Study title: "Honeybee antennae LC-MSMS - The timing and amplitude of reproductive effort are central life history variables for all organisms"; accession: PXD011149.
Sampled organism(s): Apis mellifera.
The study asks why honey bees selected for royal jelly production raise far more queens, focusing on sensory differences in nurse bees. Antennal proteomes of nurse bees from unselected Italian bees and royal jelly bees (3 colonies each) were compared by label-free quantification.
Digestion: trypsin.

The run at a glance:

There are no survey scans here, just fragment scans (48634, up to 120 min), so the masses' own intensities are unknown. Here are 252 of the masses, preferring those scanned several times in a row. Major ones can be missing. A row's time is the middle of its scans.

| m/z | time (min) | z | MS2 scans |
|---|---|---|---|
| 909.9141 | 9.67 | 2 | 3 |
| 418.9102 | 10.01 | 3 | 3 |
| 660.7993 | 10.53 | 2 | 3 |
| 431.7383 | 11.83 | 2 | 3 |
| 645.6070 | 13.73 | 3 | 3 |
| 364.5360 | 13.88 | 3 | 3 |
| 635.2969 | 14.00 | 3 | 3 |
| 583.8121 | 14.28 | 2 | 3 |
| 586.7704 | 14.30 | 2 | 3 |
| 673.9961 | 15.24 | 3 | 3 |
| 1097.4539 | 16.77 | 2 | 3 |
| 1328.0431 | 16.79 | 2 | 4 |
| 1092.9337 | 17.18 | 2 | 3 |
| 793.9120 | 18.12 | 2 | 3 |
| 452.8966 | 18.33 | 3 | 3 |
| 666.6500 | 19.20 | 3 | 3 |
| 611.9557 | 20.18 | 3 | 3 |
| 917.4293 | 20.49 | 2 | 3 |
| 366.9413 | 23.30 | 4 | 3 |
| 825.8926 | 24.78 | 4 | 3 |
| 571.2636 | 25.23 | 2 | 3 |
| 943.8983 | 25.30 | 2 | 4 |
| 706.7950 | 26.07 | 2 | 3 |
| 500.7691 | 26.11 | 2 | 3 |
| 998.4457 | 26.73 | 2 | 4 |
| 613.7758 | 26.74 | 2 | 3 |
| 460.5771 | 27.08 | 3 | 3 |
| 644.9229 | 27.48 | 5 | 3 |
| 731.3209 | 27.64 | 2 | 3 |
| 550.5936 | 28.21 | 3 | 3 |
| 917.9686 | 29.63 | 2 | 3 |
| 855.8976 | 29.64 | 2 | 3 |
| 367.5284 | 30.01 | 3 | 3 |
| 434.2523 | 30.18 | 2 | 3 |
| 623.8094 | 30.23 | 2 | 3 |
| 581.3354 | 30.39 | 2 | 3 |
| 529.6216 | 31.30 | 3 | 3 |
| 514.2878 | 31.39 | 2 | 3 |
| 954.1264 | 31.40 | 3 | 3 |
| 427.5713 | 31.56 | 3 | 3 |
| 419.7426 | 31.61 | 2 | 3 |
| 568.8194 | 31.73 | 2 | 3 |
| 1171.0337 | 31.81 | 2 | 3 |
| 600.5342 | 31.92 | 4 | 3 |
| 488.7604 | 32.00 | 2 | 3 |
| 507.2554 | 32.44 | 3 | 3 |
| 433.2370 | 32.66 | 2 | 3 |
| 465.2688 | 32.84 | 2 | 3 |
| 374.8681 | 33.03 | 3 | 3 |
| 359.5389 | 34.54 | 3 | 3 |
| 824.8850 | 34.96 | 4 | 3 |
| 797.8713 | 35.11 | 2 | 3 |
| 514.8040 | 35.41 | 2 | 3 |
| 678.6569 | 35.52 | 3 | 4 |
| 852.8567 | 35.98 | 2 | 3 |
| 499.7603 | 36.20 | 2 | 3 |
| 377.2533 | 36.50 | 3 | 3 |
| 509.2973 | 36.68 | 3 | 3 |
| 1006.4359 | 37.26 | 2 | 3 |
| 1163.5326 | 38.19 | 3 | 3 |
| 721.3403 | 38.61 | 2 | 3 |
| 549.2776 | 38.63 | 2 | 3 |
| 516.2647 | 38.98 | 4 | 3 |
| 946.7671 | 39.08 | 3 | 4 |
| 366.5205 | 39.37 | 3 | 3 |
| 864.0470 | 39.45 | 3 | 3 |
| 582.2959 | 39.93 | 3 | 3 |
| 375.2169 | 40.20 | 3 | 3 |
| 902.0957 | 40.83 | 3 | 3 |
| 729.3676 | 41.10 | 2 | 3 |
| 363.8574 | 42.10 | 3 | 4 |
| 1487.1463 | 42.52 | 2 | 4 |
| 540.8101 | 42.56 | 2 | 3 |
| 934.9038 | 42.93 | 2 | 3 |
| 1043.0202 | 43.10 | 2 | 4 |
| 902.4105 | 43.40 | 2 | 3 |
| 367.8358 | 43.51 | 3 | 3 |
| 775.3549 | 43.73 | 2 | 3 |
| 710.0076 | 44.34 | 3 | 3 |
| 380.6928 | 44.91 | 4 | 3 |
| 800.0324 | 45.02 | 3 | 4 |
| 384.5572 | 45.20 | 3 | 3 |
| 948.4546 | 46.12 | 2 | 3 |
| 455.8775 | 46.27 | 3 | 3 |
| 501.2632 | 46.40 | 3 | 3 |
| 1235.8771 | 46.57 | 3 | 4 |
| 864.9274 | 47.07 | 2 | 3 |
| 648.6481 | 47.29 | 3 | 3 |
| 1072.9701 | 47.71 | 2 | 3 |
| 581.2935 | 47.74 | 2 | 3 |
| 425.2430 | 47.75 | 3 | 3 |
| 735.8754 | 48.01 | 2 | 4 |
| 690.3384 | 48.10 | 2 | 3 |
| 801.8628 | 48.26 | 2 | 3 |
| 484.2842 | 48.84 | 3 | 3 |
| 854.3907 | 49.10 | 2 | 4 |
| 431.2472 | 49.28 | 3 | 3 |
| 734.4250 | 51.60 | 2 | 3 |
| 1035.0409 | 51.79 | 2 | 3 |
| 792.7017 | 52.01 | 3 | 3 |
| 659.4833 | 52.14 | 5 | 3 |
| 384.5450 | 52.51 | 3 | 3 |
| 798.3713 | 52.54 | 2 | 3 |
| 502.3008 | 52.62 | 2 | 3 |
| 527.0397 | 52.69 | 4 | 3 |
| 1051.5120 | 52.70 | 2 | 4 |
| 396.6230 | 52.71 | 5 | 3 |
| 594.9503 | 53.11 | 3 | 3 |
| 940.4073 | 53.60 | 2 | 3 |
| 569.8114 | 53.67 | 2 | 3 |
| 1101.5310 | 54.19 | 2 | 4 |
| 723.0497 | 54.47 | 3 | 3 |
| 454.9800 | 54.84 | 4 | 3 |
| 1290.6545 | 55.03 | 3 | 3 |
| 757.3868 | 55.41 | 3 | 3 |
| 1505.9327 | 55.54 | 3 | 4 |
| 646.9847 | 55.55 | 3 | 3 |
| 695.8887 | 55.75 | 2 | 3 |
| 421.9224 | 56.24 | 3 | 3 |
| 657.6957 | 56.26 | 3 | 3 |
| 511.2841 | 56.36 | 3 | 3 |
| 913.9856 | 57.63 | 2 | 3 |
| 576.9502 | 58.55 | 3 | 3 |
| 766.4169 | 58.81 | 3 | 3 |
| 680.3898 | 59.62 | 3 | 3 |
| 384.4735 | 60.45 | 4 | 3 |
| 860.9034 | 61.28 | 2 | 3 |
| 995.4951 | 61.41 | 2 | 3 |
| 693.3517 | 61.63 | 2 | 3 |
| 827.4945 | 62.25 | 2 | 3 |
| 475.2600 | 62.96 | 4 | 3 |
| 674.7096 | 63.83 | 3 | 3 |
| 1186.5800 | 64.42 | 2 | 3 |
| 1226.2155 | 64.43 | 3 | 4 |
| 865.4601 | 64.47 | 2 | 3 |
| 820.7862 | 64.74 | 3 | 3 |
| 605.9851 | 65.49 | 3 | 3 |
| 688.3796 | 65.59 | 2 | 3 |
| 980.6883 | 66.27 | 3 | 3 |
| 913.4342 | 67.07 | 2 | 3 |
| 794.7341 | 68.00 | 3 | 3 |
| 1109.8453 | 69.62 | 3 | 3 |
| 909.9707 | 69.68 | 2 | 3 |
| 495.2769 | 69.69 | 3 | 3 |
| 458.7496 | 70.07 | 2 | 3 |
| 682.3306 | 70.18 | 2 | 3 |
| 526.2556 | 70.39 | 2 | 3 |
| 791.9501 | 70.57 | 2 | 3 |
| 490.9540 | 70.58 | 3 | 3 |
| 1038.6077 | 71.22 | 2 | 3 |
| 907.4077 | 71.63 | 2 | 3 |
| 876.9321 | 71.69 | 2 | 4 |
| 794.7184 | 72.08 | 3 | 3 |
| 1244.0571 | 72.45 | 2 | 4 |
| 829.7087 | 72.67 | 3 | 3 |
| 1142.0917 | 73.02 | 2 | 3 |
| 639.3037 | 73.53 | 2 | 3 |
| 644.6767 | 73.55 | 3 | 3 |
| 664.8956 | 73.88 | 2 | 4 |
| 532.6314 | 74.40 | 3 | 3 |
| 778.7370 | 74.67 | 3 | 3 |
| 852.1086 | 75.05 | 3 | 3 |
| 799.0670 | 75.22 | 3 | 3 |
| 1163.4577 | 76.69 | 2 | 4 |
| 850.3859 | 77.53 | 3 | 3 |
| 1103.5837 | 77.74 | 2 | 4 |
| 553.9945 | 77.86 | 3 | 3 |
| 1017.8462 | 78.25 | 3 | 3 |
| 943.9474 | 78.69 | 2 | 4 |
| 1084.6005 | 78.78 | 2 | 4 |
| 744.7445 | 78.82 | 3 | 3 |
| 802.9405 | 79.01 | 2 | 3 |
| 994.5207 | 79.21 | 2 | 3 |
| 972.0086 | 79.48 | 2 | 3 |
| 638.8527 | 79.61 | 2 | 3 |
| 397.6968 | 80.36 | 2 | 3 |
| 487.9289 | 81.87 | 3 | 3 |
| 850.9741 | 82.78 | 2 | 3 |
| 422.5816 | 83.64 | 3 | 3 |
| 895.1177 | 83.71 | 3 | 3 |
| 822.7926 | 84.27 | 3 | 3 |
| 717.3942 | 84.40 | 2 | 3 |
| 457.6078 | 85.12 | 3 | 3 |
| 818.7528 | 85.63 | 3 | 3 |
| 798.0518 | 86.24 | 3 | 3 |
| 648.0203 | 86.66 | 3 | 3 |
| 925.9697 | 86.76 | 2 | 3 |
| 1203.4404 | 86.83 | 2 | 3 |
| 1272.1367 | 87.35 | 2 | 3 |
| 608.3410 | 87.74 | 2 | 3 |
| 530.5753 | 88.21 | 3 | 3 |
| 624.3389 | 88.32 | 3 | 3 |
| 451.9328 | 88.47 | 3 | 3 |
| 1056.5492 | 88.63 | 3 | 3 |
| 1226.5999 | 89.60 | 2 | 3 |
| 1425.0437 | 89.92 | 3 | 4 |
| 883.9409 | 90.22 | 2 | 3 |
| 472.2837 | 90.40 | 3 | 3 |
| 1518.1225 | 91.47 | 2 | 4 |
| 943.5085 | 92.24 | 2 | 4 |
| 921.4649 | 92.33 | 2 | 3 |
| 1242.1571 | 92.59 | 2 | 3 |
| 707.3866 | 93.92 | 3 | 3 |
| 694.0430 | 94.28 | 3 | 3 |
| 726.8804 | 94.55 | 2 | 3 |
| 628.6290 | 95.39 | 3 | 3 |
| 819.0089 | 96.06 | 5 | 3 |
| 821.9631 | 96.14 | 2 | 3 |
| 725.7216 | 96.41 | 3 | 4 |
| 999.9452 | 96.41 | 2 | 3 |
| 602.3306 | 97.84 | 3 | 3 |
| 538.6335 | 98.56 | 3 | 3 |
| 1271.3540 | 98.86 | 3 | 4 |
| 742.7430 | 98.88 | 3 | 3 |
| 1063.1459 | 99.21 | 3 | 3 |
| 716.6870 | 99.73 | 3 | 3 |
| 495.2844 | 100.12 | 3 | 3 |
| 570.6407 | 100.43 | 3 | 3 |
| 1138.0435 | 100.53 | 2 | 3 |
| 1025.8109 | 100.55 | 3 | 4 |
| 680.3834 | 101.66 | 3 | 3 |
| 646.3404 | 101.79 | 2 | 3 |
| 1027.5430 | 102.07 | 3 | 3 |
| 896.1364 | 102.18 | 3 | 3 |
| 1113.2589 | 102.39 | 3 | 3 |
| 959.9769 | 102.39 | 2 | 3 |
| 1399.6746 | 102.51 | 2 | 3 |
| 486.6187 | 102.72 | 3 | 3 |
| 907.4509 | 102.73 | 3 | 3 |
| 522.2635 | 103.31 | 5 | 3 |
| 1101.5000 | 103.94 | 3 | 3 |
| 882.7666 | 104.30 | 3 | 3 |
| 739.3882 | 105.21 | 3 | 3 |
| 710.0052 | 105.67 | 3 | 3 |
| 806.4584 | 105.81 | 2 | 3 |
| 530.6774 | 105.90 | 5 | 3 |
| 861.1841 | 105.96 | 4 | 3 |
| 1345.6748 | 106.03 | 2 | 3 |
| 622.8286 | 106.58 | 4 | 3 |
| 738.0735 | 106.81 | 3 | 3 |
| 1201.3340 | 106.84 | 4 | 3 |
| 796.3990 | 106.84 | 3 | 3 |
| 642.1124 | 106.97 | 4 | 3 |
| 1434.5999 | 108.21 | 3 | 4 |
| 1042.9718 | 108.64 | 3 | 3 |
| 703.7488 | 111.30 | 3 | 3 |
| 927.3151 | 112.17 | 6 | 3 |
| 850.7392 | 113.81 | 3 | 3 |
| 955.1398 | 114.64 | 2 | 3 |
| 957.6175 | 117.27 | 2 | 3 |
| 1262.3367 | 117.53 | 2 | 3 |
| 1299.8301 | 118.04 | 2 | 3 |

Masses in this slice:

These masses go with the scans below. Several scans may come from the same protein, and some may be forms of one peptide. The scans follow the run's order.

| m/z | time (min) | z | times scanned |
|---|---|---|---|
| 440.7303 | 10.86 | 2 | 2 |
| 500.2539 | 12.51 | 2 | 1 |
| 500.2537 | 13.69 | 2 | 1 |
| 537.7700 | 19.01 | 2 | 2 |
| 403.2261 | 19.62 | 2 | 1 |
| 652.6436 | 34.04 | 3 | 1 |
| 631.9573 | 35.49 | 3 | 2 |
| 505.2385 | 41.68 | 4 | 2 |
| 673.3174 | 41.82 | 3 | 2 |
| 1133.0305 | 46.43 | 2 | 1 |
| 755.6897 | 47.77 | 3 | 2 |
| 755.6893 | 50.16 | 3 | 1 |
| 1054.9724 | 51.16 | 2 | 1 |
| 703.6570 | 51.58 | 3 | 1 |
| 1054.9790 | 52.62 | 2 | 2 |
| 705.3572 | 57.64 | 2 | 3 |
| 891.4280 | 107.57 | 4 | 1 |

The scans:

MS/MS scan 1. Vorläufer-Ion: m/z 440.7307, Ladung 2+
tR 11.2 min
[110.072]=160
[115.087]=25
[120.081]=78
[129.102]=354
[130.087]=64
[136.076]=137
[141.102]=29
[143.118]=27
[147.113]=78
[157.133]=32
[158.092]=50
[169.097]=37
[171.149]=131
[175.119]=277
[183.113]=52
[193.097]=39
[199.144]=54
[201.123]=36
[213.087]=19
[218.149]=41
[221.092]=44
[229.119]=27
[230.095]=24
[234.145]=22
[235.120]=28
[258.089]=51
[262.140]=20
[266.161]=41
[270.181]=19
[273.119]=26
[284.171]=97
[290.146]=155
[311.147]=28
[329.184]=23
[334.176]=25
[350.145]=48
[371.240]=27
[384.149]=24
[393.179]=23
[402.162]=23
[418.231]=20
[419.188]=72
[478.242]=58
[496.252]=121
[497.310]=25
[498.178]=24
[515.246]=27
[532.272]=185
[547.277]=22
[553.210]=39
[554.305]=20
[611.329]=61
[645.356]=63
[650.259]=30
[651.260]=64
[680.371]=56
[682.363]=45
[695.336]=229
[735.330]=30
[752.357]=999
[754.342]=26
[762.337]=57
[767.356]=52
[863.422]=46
Fragment ions:
175.12 → y1
290.15 → y2
419.19 → y3
532.27 → y4
695.34 → y5
752.36 → y6
158.09 → y1-NH3
273.12 → y2-NH3
402.16 → y3-NH3
515.25 → y4-NH3
735.33 → y6-NH3
169.10 → b2-NH3
193.10 → GY-CO internal
221.09 → GY internal
334.18 → GYL internal
136.08 → immonium Y
Best hit: KGYLEDR
Est. probability: 0.99
Source protein: glutamine synthetase (410066, A0A7M7IHS6)

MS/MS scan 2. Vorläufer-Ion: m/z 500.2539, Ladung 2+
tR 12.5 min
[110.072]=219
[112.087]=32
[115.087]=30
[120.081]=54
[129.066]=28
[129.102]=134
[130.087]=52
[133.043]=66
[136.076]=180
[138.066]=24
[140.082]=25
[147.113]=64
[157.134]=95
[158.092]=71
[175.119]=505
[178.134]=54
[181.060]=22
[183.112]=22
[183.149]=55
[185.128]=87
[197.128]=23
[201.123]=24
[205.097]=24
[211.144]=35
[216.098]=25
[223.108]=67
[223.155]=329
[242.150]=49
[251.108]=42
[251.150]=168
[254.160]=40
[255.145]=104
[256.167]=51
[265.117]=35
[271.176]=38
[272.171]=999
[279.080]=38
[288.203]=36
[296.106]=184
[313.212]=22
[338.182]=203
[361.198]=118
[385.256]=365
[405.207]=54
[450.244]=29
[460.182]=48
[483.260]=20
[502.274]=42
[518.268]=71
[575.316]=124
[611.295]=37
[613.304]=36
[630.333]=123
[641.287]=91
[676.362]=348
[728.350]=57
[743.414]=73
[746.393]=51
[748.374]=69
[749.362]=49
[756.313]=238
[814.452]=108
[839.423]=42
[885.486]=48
Fragment ions:
175.12 → y1
272.17 → y2
749.36 → y6
251.15 → b2
450.24 → b4
613.30 → b5
158.09 → y1-NH3
254.16 → y2-H2O
255.15 → y2-NH3
361.20 → b3-H2O
223.16 → a2
242.15 → IQ internal
110.07 → immonium H
112.09 → immonium R-NH3
136.08 → immonium Y
Best hit: HIQAYDPR
Est. probability: 0.99
Source protein: glutamine synthetase (410066, A0A7M7IHS6)

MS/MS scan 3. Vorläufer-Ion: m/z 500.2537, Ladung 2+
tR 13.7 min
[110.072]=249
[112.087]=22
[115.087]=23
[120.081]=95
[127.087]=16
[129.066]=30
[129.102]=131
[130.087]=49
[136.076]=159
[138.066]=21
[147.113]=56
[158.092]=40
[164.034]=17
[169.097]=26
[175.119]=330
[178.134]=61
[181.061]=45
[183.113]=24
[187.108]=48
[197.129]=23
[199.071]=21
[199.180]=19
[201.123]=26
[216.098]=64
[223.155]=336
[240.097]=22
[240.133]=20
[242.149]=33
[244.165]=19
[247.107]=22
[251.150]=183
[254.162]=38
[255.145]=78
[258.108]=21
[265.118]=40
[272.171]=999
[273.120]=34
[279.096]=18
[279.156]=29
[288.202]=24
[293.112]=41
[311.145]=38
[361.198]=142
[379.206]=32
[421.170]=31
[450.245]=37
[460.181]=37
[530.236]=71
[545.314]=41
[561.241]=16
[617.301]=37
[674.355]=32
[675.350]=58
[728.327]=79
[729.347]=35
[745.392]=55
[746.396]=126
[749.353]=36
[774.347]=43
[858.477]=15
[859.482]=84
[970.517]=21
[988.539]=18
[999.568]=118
The same precursor as scan 2. Recurring here: scan 2's b2, b4, y1, y2 and y6.
Fragment ions:
175.12 → y1
272.17 → y2
749.35 → y6
251.15 → b2
379.21 → b3
450.25 → b4
728.33 → b6
158.09 → y1-NH3
254.16 → y2-H2O
255.15 → y2-NH3
361.20 → b3-H2O
223.16 → a2
242.15 → IQ internal
279.10 → YD internal
110.07 → immonium H
112.09 → immonium R-NH3
136.08 → immonium Y
Best hit: HIQAYDPR
Est. probability: 0.99
Source protein: glutamine synthetase (410066, A0A7M7IHS6)

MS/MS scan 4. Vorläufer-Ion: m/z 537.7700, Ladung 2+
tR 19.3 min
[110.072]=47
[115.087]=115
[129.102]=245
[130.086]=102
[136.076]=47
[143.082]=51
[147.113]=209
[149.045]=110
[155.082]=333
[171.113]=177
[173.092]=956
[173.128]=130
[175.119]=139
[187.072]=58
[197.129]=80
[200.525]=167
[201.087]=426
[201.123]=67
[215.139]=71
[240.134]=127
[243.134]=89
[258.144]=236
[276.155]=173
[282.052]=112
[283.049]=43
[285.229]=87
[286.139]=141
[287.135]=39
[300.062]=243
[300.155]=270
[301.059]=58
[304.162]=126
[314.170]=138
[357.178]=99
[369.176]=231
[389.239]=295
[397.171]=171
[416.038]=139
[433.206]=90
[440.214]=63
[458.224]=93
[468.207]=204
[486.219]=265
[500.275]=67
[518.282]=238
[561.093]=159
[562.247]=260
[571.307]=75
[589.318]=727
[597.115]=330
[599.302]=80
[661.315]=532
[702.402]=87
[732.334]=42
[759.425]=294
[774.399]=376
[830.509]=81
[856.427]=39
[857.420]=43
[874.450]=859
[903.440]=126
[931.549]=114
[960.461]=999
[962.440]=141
Fragment ions:
147.11 → y1
276.16 → y2
389.24 → y3
518.28 → y4
589.32 → y5
702.40 → y6
759.43 → y7
874.45 → y8
201.09 → b2
486.22 → b5
129.10 → y1-H2O
130.09 → y1-NH3
258.14 → y2-H2O
500.28 → y4-H2O
571.31 → y5-H2O
857.42 → y8-NH3
468.21 → b5-H2O
173.09 → a2
458.22 → a5
171.11 → GI internal
215.14 → EI-CO internal
243.13 → EI internal
286.14 → N(deam)GI internal
314.17 → IAE internal
357.18 → N(deam)GIA internal
Best hit: AEN(deam)GIAEIEK
Est. probability: 0.99
Source protein: glutamine synthetase (410066, A0A7M7IHS6)

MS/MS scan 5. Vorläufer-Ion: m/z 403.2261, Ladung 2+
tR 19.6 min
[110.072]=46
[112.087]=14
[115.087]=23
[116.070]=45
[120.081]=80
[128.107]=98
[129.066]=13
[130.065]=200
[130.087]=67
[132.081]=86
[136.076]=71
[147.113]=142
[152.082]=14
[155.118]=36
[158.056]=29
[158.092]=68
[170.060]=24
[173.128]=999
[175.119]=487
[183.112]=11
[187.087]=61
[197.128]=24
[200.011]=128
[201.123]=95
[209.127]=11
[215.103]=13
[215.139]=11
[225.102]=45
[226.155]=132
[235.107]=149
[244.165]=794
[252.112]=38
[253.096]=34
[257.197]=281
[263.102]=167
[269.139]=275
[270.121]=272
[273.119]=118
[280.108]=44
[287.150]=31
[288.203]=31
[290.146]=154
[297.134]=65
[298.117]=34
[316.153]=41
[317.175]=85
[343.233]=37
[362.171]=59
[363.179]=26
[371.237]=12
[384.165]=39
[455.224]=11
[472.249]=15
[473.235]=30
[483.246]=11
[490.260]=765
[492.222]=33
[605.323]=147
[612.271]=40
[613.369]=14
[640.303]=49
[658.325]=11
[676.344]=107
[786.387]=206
Fragment ions:
147.11 → y1
244.17 → y2
343.23 → y3
605.32 → y5
201.12 → b2
316.15 → b3
130.09 → y1-NH3
226.16 → y2-H2O
183.11 → b2-H2O
173.13 → a2
362.17 → VDF internal
120.08 → immonium F
Best hit: TVDFVPK
Est. probability: 0.95
Source protein: glutamine synthetase (410066, A0A7M7IHS6)

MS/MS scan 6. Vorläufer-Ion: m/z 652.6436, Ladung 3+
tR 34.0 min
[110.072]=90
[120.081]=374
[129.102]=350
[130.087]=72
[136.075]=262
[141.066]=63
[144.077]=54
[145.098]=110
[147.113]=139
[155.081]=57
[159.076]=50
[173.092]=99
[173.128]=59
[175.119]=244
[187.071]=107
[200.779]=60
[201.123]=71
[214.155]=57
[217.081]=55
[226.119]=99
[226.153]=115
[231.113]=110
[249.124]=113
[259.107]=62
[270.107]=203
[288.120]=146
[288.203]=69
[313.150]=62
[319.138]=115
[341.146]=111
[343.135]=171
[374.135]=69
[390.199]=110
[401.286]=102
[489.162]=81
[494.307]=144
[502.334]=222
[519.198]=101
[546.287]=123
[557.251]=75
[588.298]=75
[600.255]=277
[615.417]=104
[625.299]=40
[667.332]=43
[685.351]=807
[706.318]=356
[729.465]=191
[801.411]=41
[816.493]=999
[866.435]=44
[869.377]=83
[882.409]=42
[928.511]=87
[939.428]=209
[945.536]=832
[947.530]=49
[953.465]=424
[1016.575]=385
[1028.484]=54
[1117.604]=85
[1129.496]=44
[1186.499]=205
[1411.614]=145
Fragment ions:
147.11 → y1
390.20 → y4
546.29 → y6
706.32 → y7
869.38 → y8
1129.50 → y10
1186.50 → y11
1411.61 → y13
319.14 → b3
625.30 → b11^2
129.10 → y1-H2O
130.09 → y1-NH3
144.08 → a2
120.08 → immonium F
136.08 → immonium Y
Best hit: NGFPKPQGPYYC(cam)GVGADK with an M+1 precursor
Est. probability: 0.99
Source protein: glutamine synthetase (410066, A0A7M7IHS6)

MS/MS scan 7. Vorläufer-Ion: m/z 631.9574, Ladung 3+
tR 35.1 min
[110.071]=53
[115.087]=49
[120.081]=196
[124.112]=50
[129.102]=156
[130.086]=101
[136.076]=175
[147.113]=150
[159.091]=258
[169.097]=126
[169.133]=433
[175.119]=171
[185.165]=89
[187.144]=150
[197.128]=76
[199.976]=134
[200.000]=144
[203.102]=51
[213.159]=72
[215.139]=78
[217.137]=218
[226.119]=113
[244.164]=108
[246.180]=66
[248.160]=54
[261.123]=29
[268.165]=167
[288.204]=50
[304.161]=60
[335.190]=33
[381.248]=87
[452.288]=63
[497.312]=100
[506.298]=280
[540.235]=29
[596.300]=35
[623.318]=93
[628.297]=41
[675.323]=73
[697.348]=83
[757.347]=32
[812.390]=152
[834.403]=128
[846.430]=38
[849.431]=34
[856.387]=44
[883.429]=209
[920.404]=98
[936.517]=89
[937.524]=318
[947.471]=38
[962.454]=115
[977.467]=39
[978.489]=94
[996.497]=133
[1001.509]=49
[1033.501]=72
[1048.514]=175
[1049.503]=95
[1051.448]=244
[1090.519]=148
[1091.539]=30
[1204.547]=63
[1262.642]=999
Fragment ions:
147.11 → y1
248.16 → y2
335.19 → y3
596.30 → y5
697.35 → y6
834.40 → y7
962.45 → y9
1033.50 → y10
1090.52 → y11
1204.55 → y12
129.10 → y1-H2O
130.09 → y1-NH3
217.14 → a2
110.07 → immonium H
120.08 → immonium F
159.09 → immonium W
Best hit: IMDGSWNGAGAHTNFSTK
Est. probability: 0.99
Source protein: glutamine synthetase (410066, A0A7M7IHS6)

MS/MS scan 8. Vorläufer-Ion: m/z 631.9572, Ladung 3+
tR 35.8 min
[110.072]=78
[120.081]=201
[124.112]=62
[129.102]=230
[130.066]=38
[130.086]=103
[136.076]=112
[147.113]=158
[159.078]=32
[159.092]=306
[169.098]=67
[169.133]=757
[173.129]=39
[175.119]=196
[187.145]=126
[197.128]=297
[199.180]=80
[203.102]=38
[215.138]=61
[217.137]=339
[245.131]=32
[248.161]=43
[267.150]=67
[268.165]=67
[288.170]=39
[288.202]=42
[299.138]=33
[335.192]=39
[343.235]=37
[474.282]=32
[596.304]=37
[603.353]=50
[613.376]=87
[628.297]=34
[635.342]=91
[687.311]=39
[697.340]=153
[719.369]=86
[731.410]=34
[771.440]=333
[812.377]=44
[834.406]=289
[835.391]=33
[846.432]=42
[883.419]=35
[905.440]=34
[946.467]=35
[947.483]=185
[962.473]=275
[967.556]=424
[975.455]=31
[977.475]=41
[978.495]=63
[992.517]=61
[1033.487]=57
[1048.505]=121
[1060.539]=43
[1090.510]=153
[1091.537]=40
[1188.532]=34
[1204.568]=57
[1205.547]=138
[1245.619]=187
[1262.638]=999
Same precursor as scan 7. Recurring here: scan 7's y3, y5, y6, y7, y9, y10, y11 and y12.
Fragment ions:
147.11 → y1
248.16 → y2
335.19 → y3
596.30 → y5
697.34 → y6
834.41 → y7
905.44 → y8
962.47 → y9
1033.49 → y10
1090.51 → y11
1204.57 → y12
245.13 → b2
129.10 → y1-H2O
130.09 → y1-NH3
159.09 → y3-H2O^2
687.31 → y13-NH3^2
217.14 → a2
110.07 → immonium H
120.08 → immonium F
Best hit: IMDGSWNGAGAHTNFSTK
Est. probability: 0.99
Source protein: glutamine synthetase (410066, A0A7M7IHS6)

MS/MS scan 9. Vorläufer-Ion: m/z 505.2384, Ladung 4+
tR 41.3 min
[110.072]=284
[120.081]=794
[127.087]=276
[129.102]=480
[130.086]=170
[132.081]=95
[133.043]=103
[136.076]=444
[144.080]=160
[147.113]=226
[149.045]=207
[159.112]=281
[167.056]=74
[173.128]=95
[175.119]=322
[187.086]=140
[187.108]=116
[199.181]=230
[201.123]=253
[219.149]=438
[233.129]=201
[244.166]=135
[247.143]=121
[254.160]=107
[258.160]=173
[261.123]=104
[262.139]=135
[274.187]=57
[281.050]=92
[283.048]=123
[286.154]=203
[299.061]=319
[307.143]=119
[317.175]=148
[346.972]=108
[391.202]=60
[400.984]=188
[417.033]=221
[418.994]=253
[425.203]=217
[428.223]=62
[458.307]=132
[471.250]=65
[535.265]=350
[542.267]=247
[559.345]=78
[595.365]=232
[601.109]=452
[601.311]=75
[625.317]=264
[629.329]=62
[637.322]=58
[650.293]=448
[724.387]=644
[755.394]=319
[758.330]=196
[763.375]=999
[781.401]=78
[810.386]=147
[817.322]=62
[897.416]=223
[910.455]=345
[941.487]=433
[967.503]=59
Fragment ions:
175.12 → y1
274.19 → y2
458.31 → y4
595.37 → y5
755.39 → y6
941.49 → y8
471.25 → y8^2
601.31 → y10^2
254.16 → b2
428.22 → b4
542.27 → b5
817.32 → b7
110.07 → immonium H
133.04 → immonium C(cam)
136.08 → immonium Y
Best hit: RPSSNC(cam)DPYSVC(cam)HALVR
Est. probability: 0.99
Source protein: glutamine synthetase (410066, A0A7M7IHS6)

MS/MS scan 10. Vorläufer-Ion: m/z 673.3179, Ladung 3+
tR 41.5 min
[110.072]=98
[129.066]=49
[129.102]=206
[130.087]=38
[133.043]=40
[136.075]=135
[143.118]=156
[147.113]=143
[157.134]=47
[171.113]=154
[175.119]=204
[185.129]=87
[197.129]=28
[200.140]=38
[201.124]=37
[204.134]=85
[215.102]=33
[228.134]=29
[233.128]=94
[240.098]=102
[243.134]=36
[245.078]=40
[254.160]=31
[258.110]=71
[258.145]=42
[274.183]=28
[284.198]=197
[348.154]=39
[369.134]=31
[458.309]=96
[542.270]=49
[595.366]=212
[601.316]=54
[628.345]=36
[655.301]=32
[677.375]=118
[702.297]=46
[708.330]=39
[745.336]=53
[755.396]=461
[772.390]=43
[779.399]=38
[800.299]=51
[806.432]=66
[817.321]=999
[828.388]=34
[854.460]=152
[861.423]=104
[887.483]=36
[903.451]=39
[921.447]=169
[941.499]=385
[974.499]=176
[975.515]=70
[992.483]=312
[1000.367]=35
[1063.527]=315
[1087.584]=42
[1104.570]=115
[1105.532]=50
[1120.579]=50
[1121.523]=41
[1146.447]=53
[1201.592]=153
Same neutral mass as scan 9, at another charge and at about the same time. Shared peaks include scan 9's b7, y1, y2, y4, y5, y6, y8 and y10^2.
Fragment ions:
175.12 → y1
274.18 → y2
458.31 → y4
595.37 → y5
755.40 → y6
854.46 → y7
941.50 → y8
1104.57 → y9
1201.59 → y10
601.32 → y10^2
254.16 → b2
542.27 → b5
702.30 → b6
817.32 → b7
800.30 → b7-NH3
1146.45 → b10-H2O
157.13 → AL-CO internal
185.13 → AL internal
348.15 → PYS internal
369.13 → C(cam)HA internal
110.07 → immonium H
133.04 → immonium C(cam)
136.08 → immonium Y
Best hit: RPSSNC(cam)DPYSVC(cam)HALVR
Est. probability: 0.99
Source protein: glutamine synthetase (410066, A0A7M7IHS6)
Further peaks fit a co-eluting peptide: GILAADESTATIGK (2+), giving y1 147.11, b2 171.11, y2 204.13, b3 284.20, y9 921.45, y10 992.48, y11 1063.53

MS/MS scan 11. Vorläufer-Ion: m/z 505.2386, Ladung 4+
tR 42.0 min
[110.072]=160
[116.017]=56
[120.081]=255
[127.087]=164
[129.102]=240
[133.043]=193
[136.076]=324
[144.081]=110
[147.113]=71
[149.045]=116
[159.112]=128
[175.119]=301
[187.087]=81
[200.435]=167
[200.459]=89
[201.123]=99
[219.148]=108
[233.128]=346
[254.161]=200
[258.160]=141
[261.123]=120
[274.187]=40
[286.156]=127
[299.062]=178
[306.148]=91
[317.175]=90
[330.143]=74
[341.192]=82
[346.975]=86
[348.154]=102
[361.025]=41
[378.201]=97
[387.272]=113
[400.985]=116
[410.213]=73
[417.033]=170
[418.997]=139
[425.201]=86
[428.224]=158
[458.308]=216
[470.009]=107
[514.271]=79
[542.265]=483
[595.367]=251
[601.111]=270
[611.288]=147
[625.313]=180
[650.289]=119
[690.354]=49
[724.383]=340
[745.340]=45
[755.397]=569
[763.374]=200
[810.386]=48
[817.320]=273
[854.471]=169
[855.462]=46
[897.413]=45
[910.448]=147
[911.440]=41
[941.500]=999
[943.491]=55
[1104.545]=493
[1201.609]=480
Same precursor as scan 9. The peaks in common include that scan's b5, b7, y1, y2, y4, y5, y6 and y8.
Fragment ions:
175.12 → y1
274.19 → y2
387.27 → y3
458.31 → y4
595.37 → y5
755.40 → y6
378.20 → y6^2
854.47 → y7
941.50 → y8
1104.55 → y9
1201.61 → y10
254.16 → b2
341.19 → b3
428.22 → b4
542.27 → b5
817.32 → b7
410.21 → b4-H2O
514.27 → a5
233.13 → PY-CO internal
261.12 → PY internal
330.14 → PYS-H2O internal
348.15 → PYS internal
110.07 → immonium H
133.04 → immonium C(cam)
136.08 → immonium Y
Best hit: RPSSNC(cam)DPYSVC(cam)HALVR
Est. probability: 0.99
Source protein: glutamine synthetase (410066, A0A7M7IHS6)

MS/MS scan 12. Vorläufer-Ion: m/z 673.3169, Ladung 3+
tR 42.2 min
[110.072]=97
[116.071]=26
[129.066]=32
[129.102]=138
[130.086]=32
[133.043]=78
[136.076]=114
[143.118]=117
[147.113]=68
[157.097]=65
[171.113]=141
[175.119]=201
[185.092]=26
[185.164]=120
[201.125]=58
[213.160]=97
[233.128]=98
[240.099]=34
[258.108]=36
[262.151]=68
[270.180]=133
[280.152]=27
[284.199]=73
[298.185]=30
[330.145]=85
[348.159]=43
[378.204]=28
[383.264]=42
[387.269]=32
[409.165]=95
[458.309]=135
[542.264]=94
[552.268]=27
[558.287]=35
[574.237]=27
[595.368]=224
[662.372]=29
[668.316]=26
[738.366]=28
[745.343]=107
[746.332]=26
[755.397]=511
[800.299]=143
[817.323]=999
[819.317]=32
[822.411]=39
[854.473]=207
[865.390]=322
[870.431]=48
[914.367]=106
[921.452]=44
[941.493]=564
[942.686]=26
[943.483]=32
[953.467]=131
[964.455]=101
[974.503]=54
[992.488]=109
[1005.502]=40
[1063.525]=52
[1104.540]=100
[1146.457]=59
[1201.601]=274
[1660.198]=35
The same precursor as scan 10. Recurring here: that scan's b7, y1, y4, y5, y6, y7, y8 and y10.
Fragment ions:
175.12 → y1
387.27 → y3
458.31 → y4
595.37 → y5
298.19 → y5^2
755.40 → y6
378.20 → y6^2
854.47 → y7
941.49 → y8
1104.54 → y9
1201.60 → y10
542.26 → b5
817.32 → b7
409.17 → b7^2
914.37 → b8
738.37 → y6-NH3
800.30 → b7-NH3
1146.46 → b10-H2O
574.24 → b10-NH3^2
157.10 → PS-CO internal
185.09 → PS internal
185.16 → LV-CO internal
213.16 → LV internal
110.07 → immonium H
133.04 → immonium C(cam)
136.08 → immonium Y
Best hit: RPSSNC(cam)DPYSVC(cam)HALVR
Est. probability: 0.99
Source protein: glutamine synthetase (410066, A0A7M7IHS6)

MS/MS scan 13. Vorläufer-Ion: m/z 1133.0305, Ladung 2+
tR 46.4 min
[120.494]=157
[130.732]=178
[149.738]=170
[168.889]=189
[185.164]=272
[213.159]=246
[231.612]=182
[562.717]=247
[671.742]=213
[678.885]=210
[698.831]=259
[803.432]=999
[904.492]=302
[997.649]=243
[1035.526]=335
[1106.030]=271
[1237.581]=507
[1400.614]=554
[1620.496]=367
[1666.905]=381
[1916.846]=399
Fragment ions:
803.43 → y7
904.49 → y8
1035.53 → y9
1237.58 → y11
213.16 → b2
185.16 → a2
Best hit: LVLC(cam)DTYYSDMTPTTSNKR
Est. probability: 0.90
Source protein: glutamine synthetase (410066, A0A7M7IHS6)

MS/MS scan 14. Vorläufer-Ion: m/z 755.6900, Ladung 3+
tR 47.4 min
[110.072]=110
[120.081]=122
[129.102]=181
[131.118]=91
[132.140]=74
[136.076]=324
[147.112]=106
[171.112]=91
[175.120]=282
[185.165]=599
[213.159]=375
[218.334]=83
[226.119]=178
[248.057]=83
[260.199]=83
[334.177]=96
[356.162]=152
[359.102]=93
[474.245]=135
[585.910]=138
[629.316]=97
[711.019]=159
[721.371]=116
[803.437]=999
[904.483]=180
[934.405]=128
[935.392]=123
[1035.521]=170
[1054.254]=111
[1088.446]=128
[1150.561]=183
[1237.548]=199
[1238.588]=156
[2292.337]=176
The same neutral mass as scan 13, at another charge. The peaks in common include that scan's b2, y7, y8 and y9.
Fragment ions:
175.12 → y1
803.44 → y7
904.48 → y8
1035.52 → y9
1150.56 → y10
213.16 → b2
185.17 → a2
136.08 → immonium Y
Best hit: LVLC(cam)DTYYSDMTPTTSNKR
Est. probability: 0.90
Source protein: glutamine synthetase (410066, A0A7M7IHS6)

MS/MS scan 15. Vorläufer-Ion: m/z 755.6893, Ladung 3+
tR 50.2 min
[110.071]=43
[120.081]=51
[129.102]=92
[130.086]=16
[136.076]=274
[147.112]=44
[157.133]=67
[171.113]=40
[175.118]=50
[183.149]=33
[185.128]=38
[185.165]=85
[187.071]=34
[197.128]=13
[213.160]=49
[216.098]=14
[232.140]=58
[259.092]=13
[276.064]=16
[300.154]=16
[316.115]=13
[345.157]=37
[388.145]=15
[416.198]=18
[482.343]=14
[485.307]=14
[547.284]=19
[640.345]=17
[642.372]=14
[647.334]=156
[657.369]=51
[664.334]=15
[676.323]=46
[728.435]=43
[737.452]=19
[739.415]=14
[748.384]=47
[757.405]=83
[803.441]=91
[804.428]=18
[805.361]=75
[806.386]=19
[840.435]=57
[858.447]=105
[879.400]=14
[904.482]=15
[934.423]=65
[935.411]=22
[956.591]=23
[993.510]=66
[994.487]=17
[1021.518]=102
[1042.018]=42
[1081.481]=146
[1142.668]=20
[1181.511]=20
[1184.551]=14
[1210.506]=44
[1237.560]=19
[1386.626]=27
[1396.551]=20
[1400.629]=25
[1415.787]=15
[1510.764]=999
Same neutral mass as scan 13, at another charge, but 4 min later. Recurring here: that scan's b2, y7, y8 and y11.
Fragment ions:
175.12 → y1
803.44 → y7
904.48 → y8
1237.56 → y11
1400.63 → y12
213.16 → b2
185.17 → a2
136.08 → immonium Y
Best hit: LVLC(cam)DTYYSDMTPTTSNKR
Est. probability: 0.90
Source protein: glutamine synthetase (410066, A0A7M7IHS6)

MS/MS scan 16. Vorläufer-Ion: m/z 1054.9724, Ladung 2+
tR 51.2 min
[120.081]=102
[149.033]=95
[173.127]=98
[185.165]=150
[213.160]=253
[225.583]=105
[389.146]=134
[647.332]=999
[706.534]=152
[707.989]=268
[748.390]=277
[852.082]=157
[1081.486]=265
Compared with scan 13, the neutral mass is about 156.12 Da lighter. Recurring here: scan 13's b2. Shifted by that mass: that scan's y8 to 748.39 (y7 here), y11 to 1081.49 (y10 here).
Fragment ions:
647.33 → y6
748.39 → y7
1081.49 → y10
213.16 → b2
185.17 → a2
389.15 → LC(cam)D internal
Best hit: LVLC(cam)DTYYSDMTPTTSNK
Est. probability: 0.60
Source protein: glutamine synthetase (410066, A0A7M7IHS6), if the peptide is right

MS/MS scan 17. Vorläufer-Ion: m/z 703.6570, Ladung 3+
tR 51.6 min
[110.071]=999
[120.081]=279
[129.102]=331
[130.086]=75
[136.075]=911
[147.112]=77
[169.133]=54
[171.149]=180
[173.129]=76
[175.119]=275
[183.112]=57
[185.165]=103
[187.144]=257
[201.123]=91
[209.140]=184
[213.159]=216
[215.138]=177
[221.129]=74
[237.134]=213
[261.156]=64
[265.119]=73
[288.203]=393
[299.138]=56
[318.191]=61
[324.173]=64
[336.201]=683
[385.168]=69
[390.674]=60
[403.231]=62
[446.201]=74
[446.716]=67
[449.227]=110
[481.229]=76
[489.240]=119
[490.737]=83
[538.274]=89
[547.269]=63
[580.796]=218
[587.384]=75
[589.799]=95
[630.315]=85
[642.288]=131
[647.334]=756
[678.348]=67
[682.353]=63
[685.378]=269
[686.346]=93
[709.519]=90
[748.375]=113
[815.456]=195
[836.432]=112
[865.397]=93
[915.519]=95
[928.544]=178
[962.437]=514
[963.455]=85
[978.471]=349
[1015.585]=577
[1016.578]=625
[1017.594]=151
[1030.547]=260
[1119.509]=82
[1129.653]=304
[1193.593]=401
Relative to scan 15, the neutral mass is about 156.10 Da lighter. Recurring here: that scan's b2. Shifted by that mass: that scan's y7 to 647.33 (y6 here), y8 to 748.38 (y7 here).
Fragment ions:
147.11 → y1
261.16 → y2
449.23 → y4
647.33 → y6
324.17 → y6^2
748.38 → y7
213.16 → b2
865.40 → b7
129.10 → y1-H2O
130.09 → y1-NH3
630.32 → y6-NH3
185.17 → a2
136.08 → immonium Y
Best hit: LVLC(cam)DTYYSDMTPTTSNK
Est. probability: 0.90
Source protein: glutamine synthetase (410066, A0A7M7IHS6)

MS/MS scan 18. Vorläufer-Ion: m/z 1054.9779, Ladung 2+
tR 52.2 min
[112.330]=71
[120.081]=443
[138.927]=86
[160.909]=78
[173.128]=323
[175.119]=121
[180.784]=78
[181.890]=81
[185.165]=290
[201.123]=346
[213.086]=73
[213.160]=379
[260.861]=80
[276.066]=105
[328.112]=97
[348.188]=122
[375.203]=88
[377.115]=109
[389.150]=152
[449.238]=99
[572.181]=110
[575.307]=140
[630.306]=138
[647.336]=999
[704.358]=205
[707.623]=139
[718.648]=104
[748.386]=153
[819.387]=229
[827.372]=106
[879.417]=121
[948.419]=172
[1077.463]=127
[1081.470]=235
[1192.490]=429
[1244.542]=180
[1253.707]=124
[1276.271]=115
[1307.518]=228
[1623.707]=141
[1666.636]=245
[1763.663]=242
Same neutral mass as scan 17, in a different charge state. Shared peaks include scan 17's b2, y4, y6 and y7.
Fragment ions:
348.19 → y3
449.24 → y4
647.34 → y6
748.39 → y7
879.42 → y8
1081.47 → y10
1244.54 → y11
1623.71 → y14
213.16 → b2
630.31 → y6-NH3
185.17 → a2
377.12 → C(cam)DT internal
389.15 → LC(cam)D internal
Best hit: LVLC(cam)DTYYSDMTPTTSNK
Est. probability: 0.99
Source protein: glutamine synthetase (410066, A0A7M7IHS6)
Further peaks fit a co-eluting peptide: SLFPDDEDDEEDESLAER (2+), giving y1 175.12, b2 201.12, y6 704.36, y7 819.39, y9 1077.46, y10 1192.49, y11 1307.52, y15 1763.66

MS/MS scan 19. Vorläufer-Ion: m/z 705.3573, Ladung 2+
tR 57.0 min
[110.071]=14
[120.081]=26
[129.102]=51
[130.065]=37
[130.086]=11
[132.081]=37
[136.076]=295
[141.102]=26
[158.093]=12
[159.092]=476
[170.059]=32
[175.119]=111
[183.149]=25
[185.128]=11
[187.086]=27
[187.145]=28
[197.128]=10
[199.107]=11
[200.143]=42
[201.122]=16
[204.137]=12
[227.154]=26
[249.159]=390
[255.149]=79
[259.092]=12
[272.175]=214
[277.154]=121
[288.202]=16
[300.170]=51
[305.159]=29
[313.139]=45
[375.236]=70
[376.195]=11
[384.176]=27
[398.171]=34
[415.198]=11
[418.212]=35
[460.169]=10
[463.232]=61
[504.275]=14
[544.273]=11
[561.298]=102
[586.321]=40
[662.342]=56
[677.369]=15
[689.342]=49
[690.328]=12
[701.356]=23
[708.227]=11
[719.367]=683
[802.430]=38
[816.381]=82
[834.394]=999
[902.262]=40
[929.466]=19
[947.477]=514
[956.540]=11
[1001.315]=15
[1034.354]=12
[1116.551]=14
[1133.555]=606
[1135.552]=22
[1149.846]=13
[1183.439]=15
Fragment ions:
175.12 → y1
288.20 → y2
375.24 → y3
504.28 → y4
561.30 → y5
662.34 → y6
719.37 → y7
834.39 → y8
947.48 → y9
1133.56 → y10
277.15 → b2
463.23 → b3
158.09 → y1-NH3
544.27 → y5-NH3
701.36 → y7-H2O
816.38 → y8-H2O
929.47 → y9-H2O
249.16 → a2
201.12 → SL internal
272.18 → IW-CO internal
300.17 → IW internal
415.20 → WID internal
136.08 → immonium Y
159.09 → immonium W
Best hit: YIWIDGTGESLR
Est. probability: 0.99
Source protein: glutamine synthetase (410066, A0A7M7IHS6)

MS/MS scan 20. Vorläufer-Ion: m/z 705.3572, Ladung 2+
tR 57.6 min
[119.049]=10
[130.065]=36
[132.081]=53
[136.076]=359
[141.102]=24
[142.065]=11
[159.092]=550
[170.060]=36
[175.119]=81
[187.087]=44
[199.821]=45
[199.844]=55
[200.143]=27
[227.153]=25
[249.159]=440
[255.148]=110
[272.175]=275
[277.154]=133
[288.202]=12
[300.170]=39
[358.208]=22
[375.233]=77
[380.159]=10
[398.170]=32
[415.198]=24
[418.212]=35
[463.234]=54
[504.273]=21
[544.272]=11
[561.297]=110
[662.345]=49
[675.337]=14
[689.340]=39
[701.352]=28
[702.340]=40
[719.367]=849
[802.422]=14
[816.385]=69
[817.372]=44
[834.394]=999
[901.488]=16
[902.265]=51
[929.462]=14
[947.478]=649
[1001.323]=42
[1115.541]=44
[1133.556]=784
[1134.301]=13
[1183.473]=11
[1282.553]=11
Same precursor as scan 19. Recurring here: scan 19's y3, y4, y5, y6, y7, y8, y9 and y10.
Fragment ions:
175.12 → y1
288.20 → y2
375.23 → y3
504.27 → y4
561.30 → y5
662.35 → y6
719.37 → y7
834.39 → y8
947.48 → y9
1133.56 → y10
277.15 → b2
463.23 → b3
358.21 → y3-NH3
544.27 → y5-NH3
701.35 → y7-H2O
702.34 → y7-NH3
816.39 → y8-H2O
817.37 → y8-NH3
929.46 → y9-H2O
1115.54 → y10-H2O
249.16 → a2
272.18 → IW-CO internal
300.17 → IW internal
415.20 → WID internal
136.08 → immonium Y
159.09 → immonium W
Best hit: YIWIDGTGESLR
Est. probability: 0.99
Source protein: glutamine synthetase (410066, A0A7M7IHS6)

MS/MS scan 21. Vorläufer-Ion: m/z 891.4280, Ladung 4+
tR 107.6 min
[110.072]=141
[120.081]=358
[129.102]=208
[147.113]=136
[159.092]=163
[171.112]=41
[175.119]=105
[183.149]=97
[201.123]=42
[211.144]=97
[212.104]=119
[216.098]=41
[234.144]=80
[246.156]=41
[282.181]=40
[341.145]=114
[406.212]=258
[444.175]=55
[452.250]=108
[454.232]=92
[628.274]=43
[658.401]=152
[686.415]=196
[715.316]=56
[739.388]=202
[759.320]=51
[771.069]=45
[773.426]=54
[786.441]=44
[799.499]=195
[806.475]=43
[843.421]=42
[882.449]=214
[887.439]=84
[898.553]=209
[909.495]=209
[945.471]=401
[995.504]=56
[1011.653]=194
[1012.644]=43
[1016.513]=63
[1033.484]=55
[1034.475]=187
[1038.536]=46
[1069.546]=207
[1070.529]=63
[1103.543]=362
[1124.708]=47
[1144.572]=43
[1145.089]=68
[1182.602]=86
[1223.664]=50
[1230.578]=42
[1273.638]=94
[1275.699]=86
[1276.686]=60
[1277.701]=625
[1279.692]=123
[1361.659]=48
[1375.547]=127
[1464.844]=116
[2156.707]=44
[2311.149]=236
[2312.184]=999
Fragment ions:
175.12 → y1
246.16 → y2
658.40 → y5
773.43 → y6
945.47 → y8
1016.51 → y9
1103.54 → y10
1273.64 → y12
887.44 → b9
216.10 → SAG internal
628.27 → PSQWE internal
120.08 → immonium F
159.09 → immonium W
Best hit: IAGTNAEVMPSQWEFQVGPC(cam)SGISAGDDLWIAR
Est. probability: 0.90
Source protein: glutamine synthetase (410066, A0A7M7IHS6)

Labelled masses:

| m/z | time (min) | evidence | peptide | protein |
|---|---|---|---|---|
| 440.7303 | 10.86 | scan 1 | KGYLEDR | glutamine synthetase (A0A7M7IHS6) |
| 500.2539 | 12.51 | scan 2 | HIQAYDPR | glutamine synthetase (A0A7M7IHS6) |
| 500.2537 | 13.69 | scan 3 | HIQAYDPR | glutamine synthetase (A0A7M7IHS6) |
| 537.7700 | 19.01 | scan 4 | AEN(deam)GIAEIEK | glutamine synthetase (A0A7M7IHS6) |
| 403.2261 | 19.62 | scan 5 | TVDFVPK | glutamine synthetase (A0A7M7IHS6) |
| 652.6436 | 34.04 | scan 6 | NGFPKPQGPYYC(cam)GVGADK with an M+1 precursor | glutamine synthetase (A0A7M7IHS6) |
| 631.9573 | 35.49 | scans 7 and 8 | IMDGSWNGAGAHTNFSTK | glutamine synthetase (A0A7M7IHS6) |
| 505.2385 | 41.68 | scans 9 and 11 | RPSSNC(cam)DPYSVC(cam)HALVR | glutamine synthetase (A0A7M7IHS6) |
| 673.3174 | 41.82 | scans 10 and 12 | RPSSNC(cam)DPYSVC(cam)HALVR | glutamine synthetase (A0A7M7IHS6) |
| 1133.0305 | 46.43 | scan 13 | LVLC(cam)DTYYSDMTPTTSNKR | glutamine synthetase (A0A7M7IHS6) |
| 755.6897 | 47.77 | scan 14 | LVLC(cam)DTYYSDMTPTTSNKR | glutamine synthetase (A0A7M7IHS6) |
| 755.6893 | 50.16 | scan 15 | LVLC(cam)DTYYSDMTPTTSNKR | glutamine synthetase (A0A7M7IHS6) |
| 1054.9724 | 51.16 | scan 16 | LVLC(cam)DTYYSDMTPTTSNK (uncertain) | glutamine synthetase (A0A7M7IHS6), if the peptide is right |
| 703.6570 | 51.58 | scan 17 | LVLC(cam)DTYYSDMTPTTSNK | glutamine synthetase (A0A7M7IHS6) |
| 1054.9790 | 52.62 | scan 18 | LVLC(cam)DTYYSDMTPTTSNK | glutamine synthetase (A0A7M7IHS6) |
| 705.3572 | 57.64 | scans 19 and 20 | YIWIDGTGESLR | glutamine synthetase (A0A7M7IHS6) |
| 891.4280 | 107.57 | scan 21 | IAGTNAEVMPSQWEFQVGPC(cam)SGISAGDDLWIAR | glutamine synthetase (A0A7M7IHS6) |

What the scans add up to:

- Scans 1, 2, 3, 4, 5, 6, 7, 8, 9, 10, 11, 12, 13, 14, 15, 17, 18, 19, 20 and 21: 11 peptides of glutamine synthetase (410066, A0A7M7IHS6). These scans cover residues 72-83, 88-94, 138-156, 194-211, 232-264, 284-301, 305-314, 326-333 and 376-399 of its 405 residues. Scan 16 may belong here too.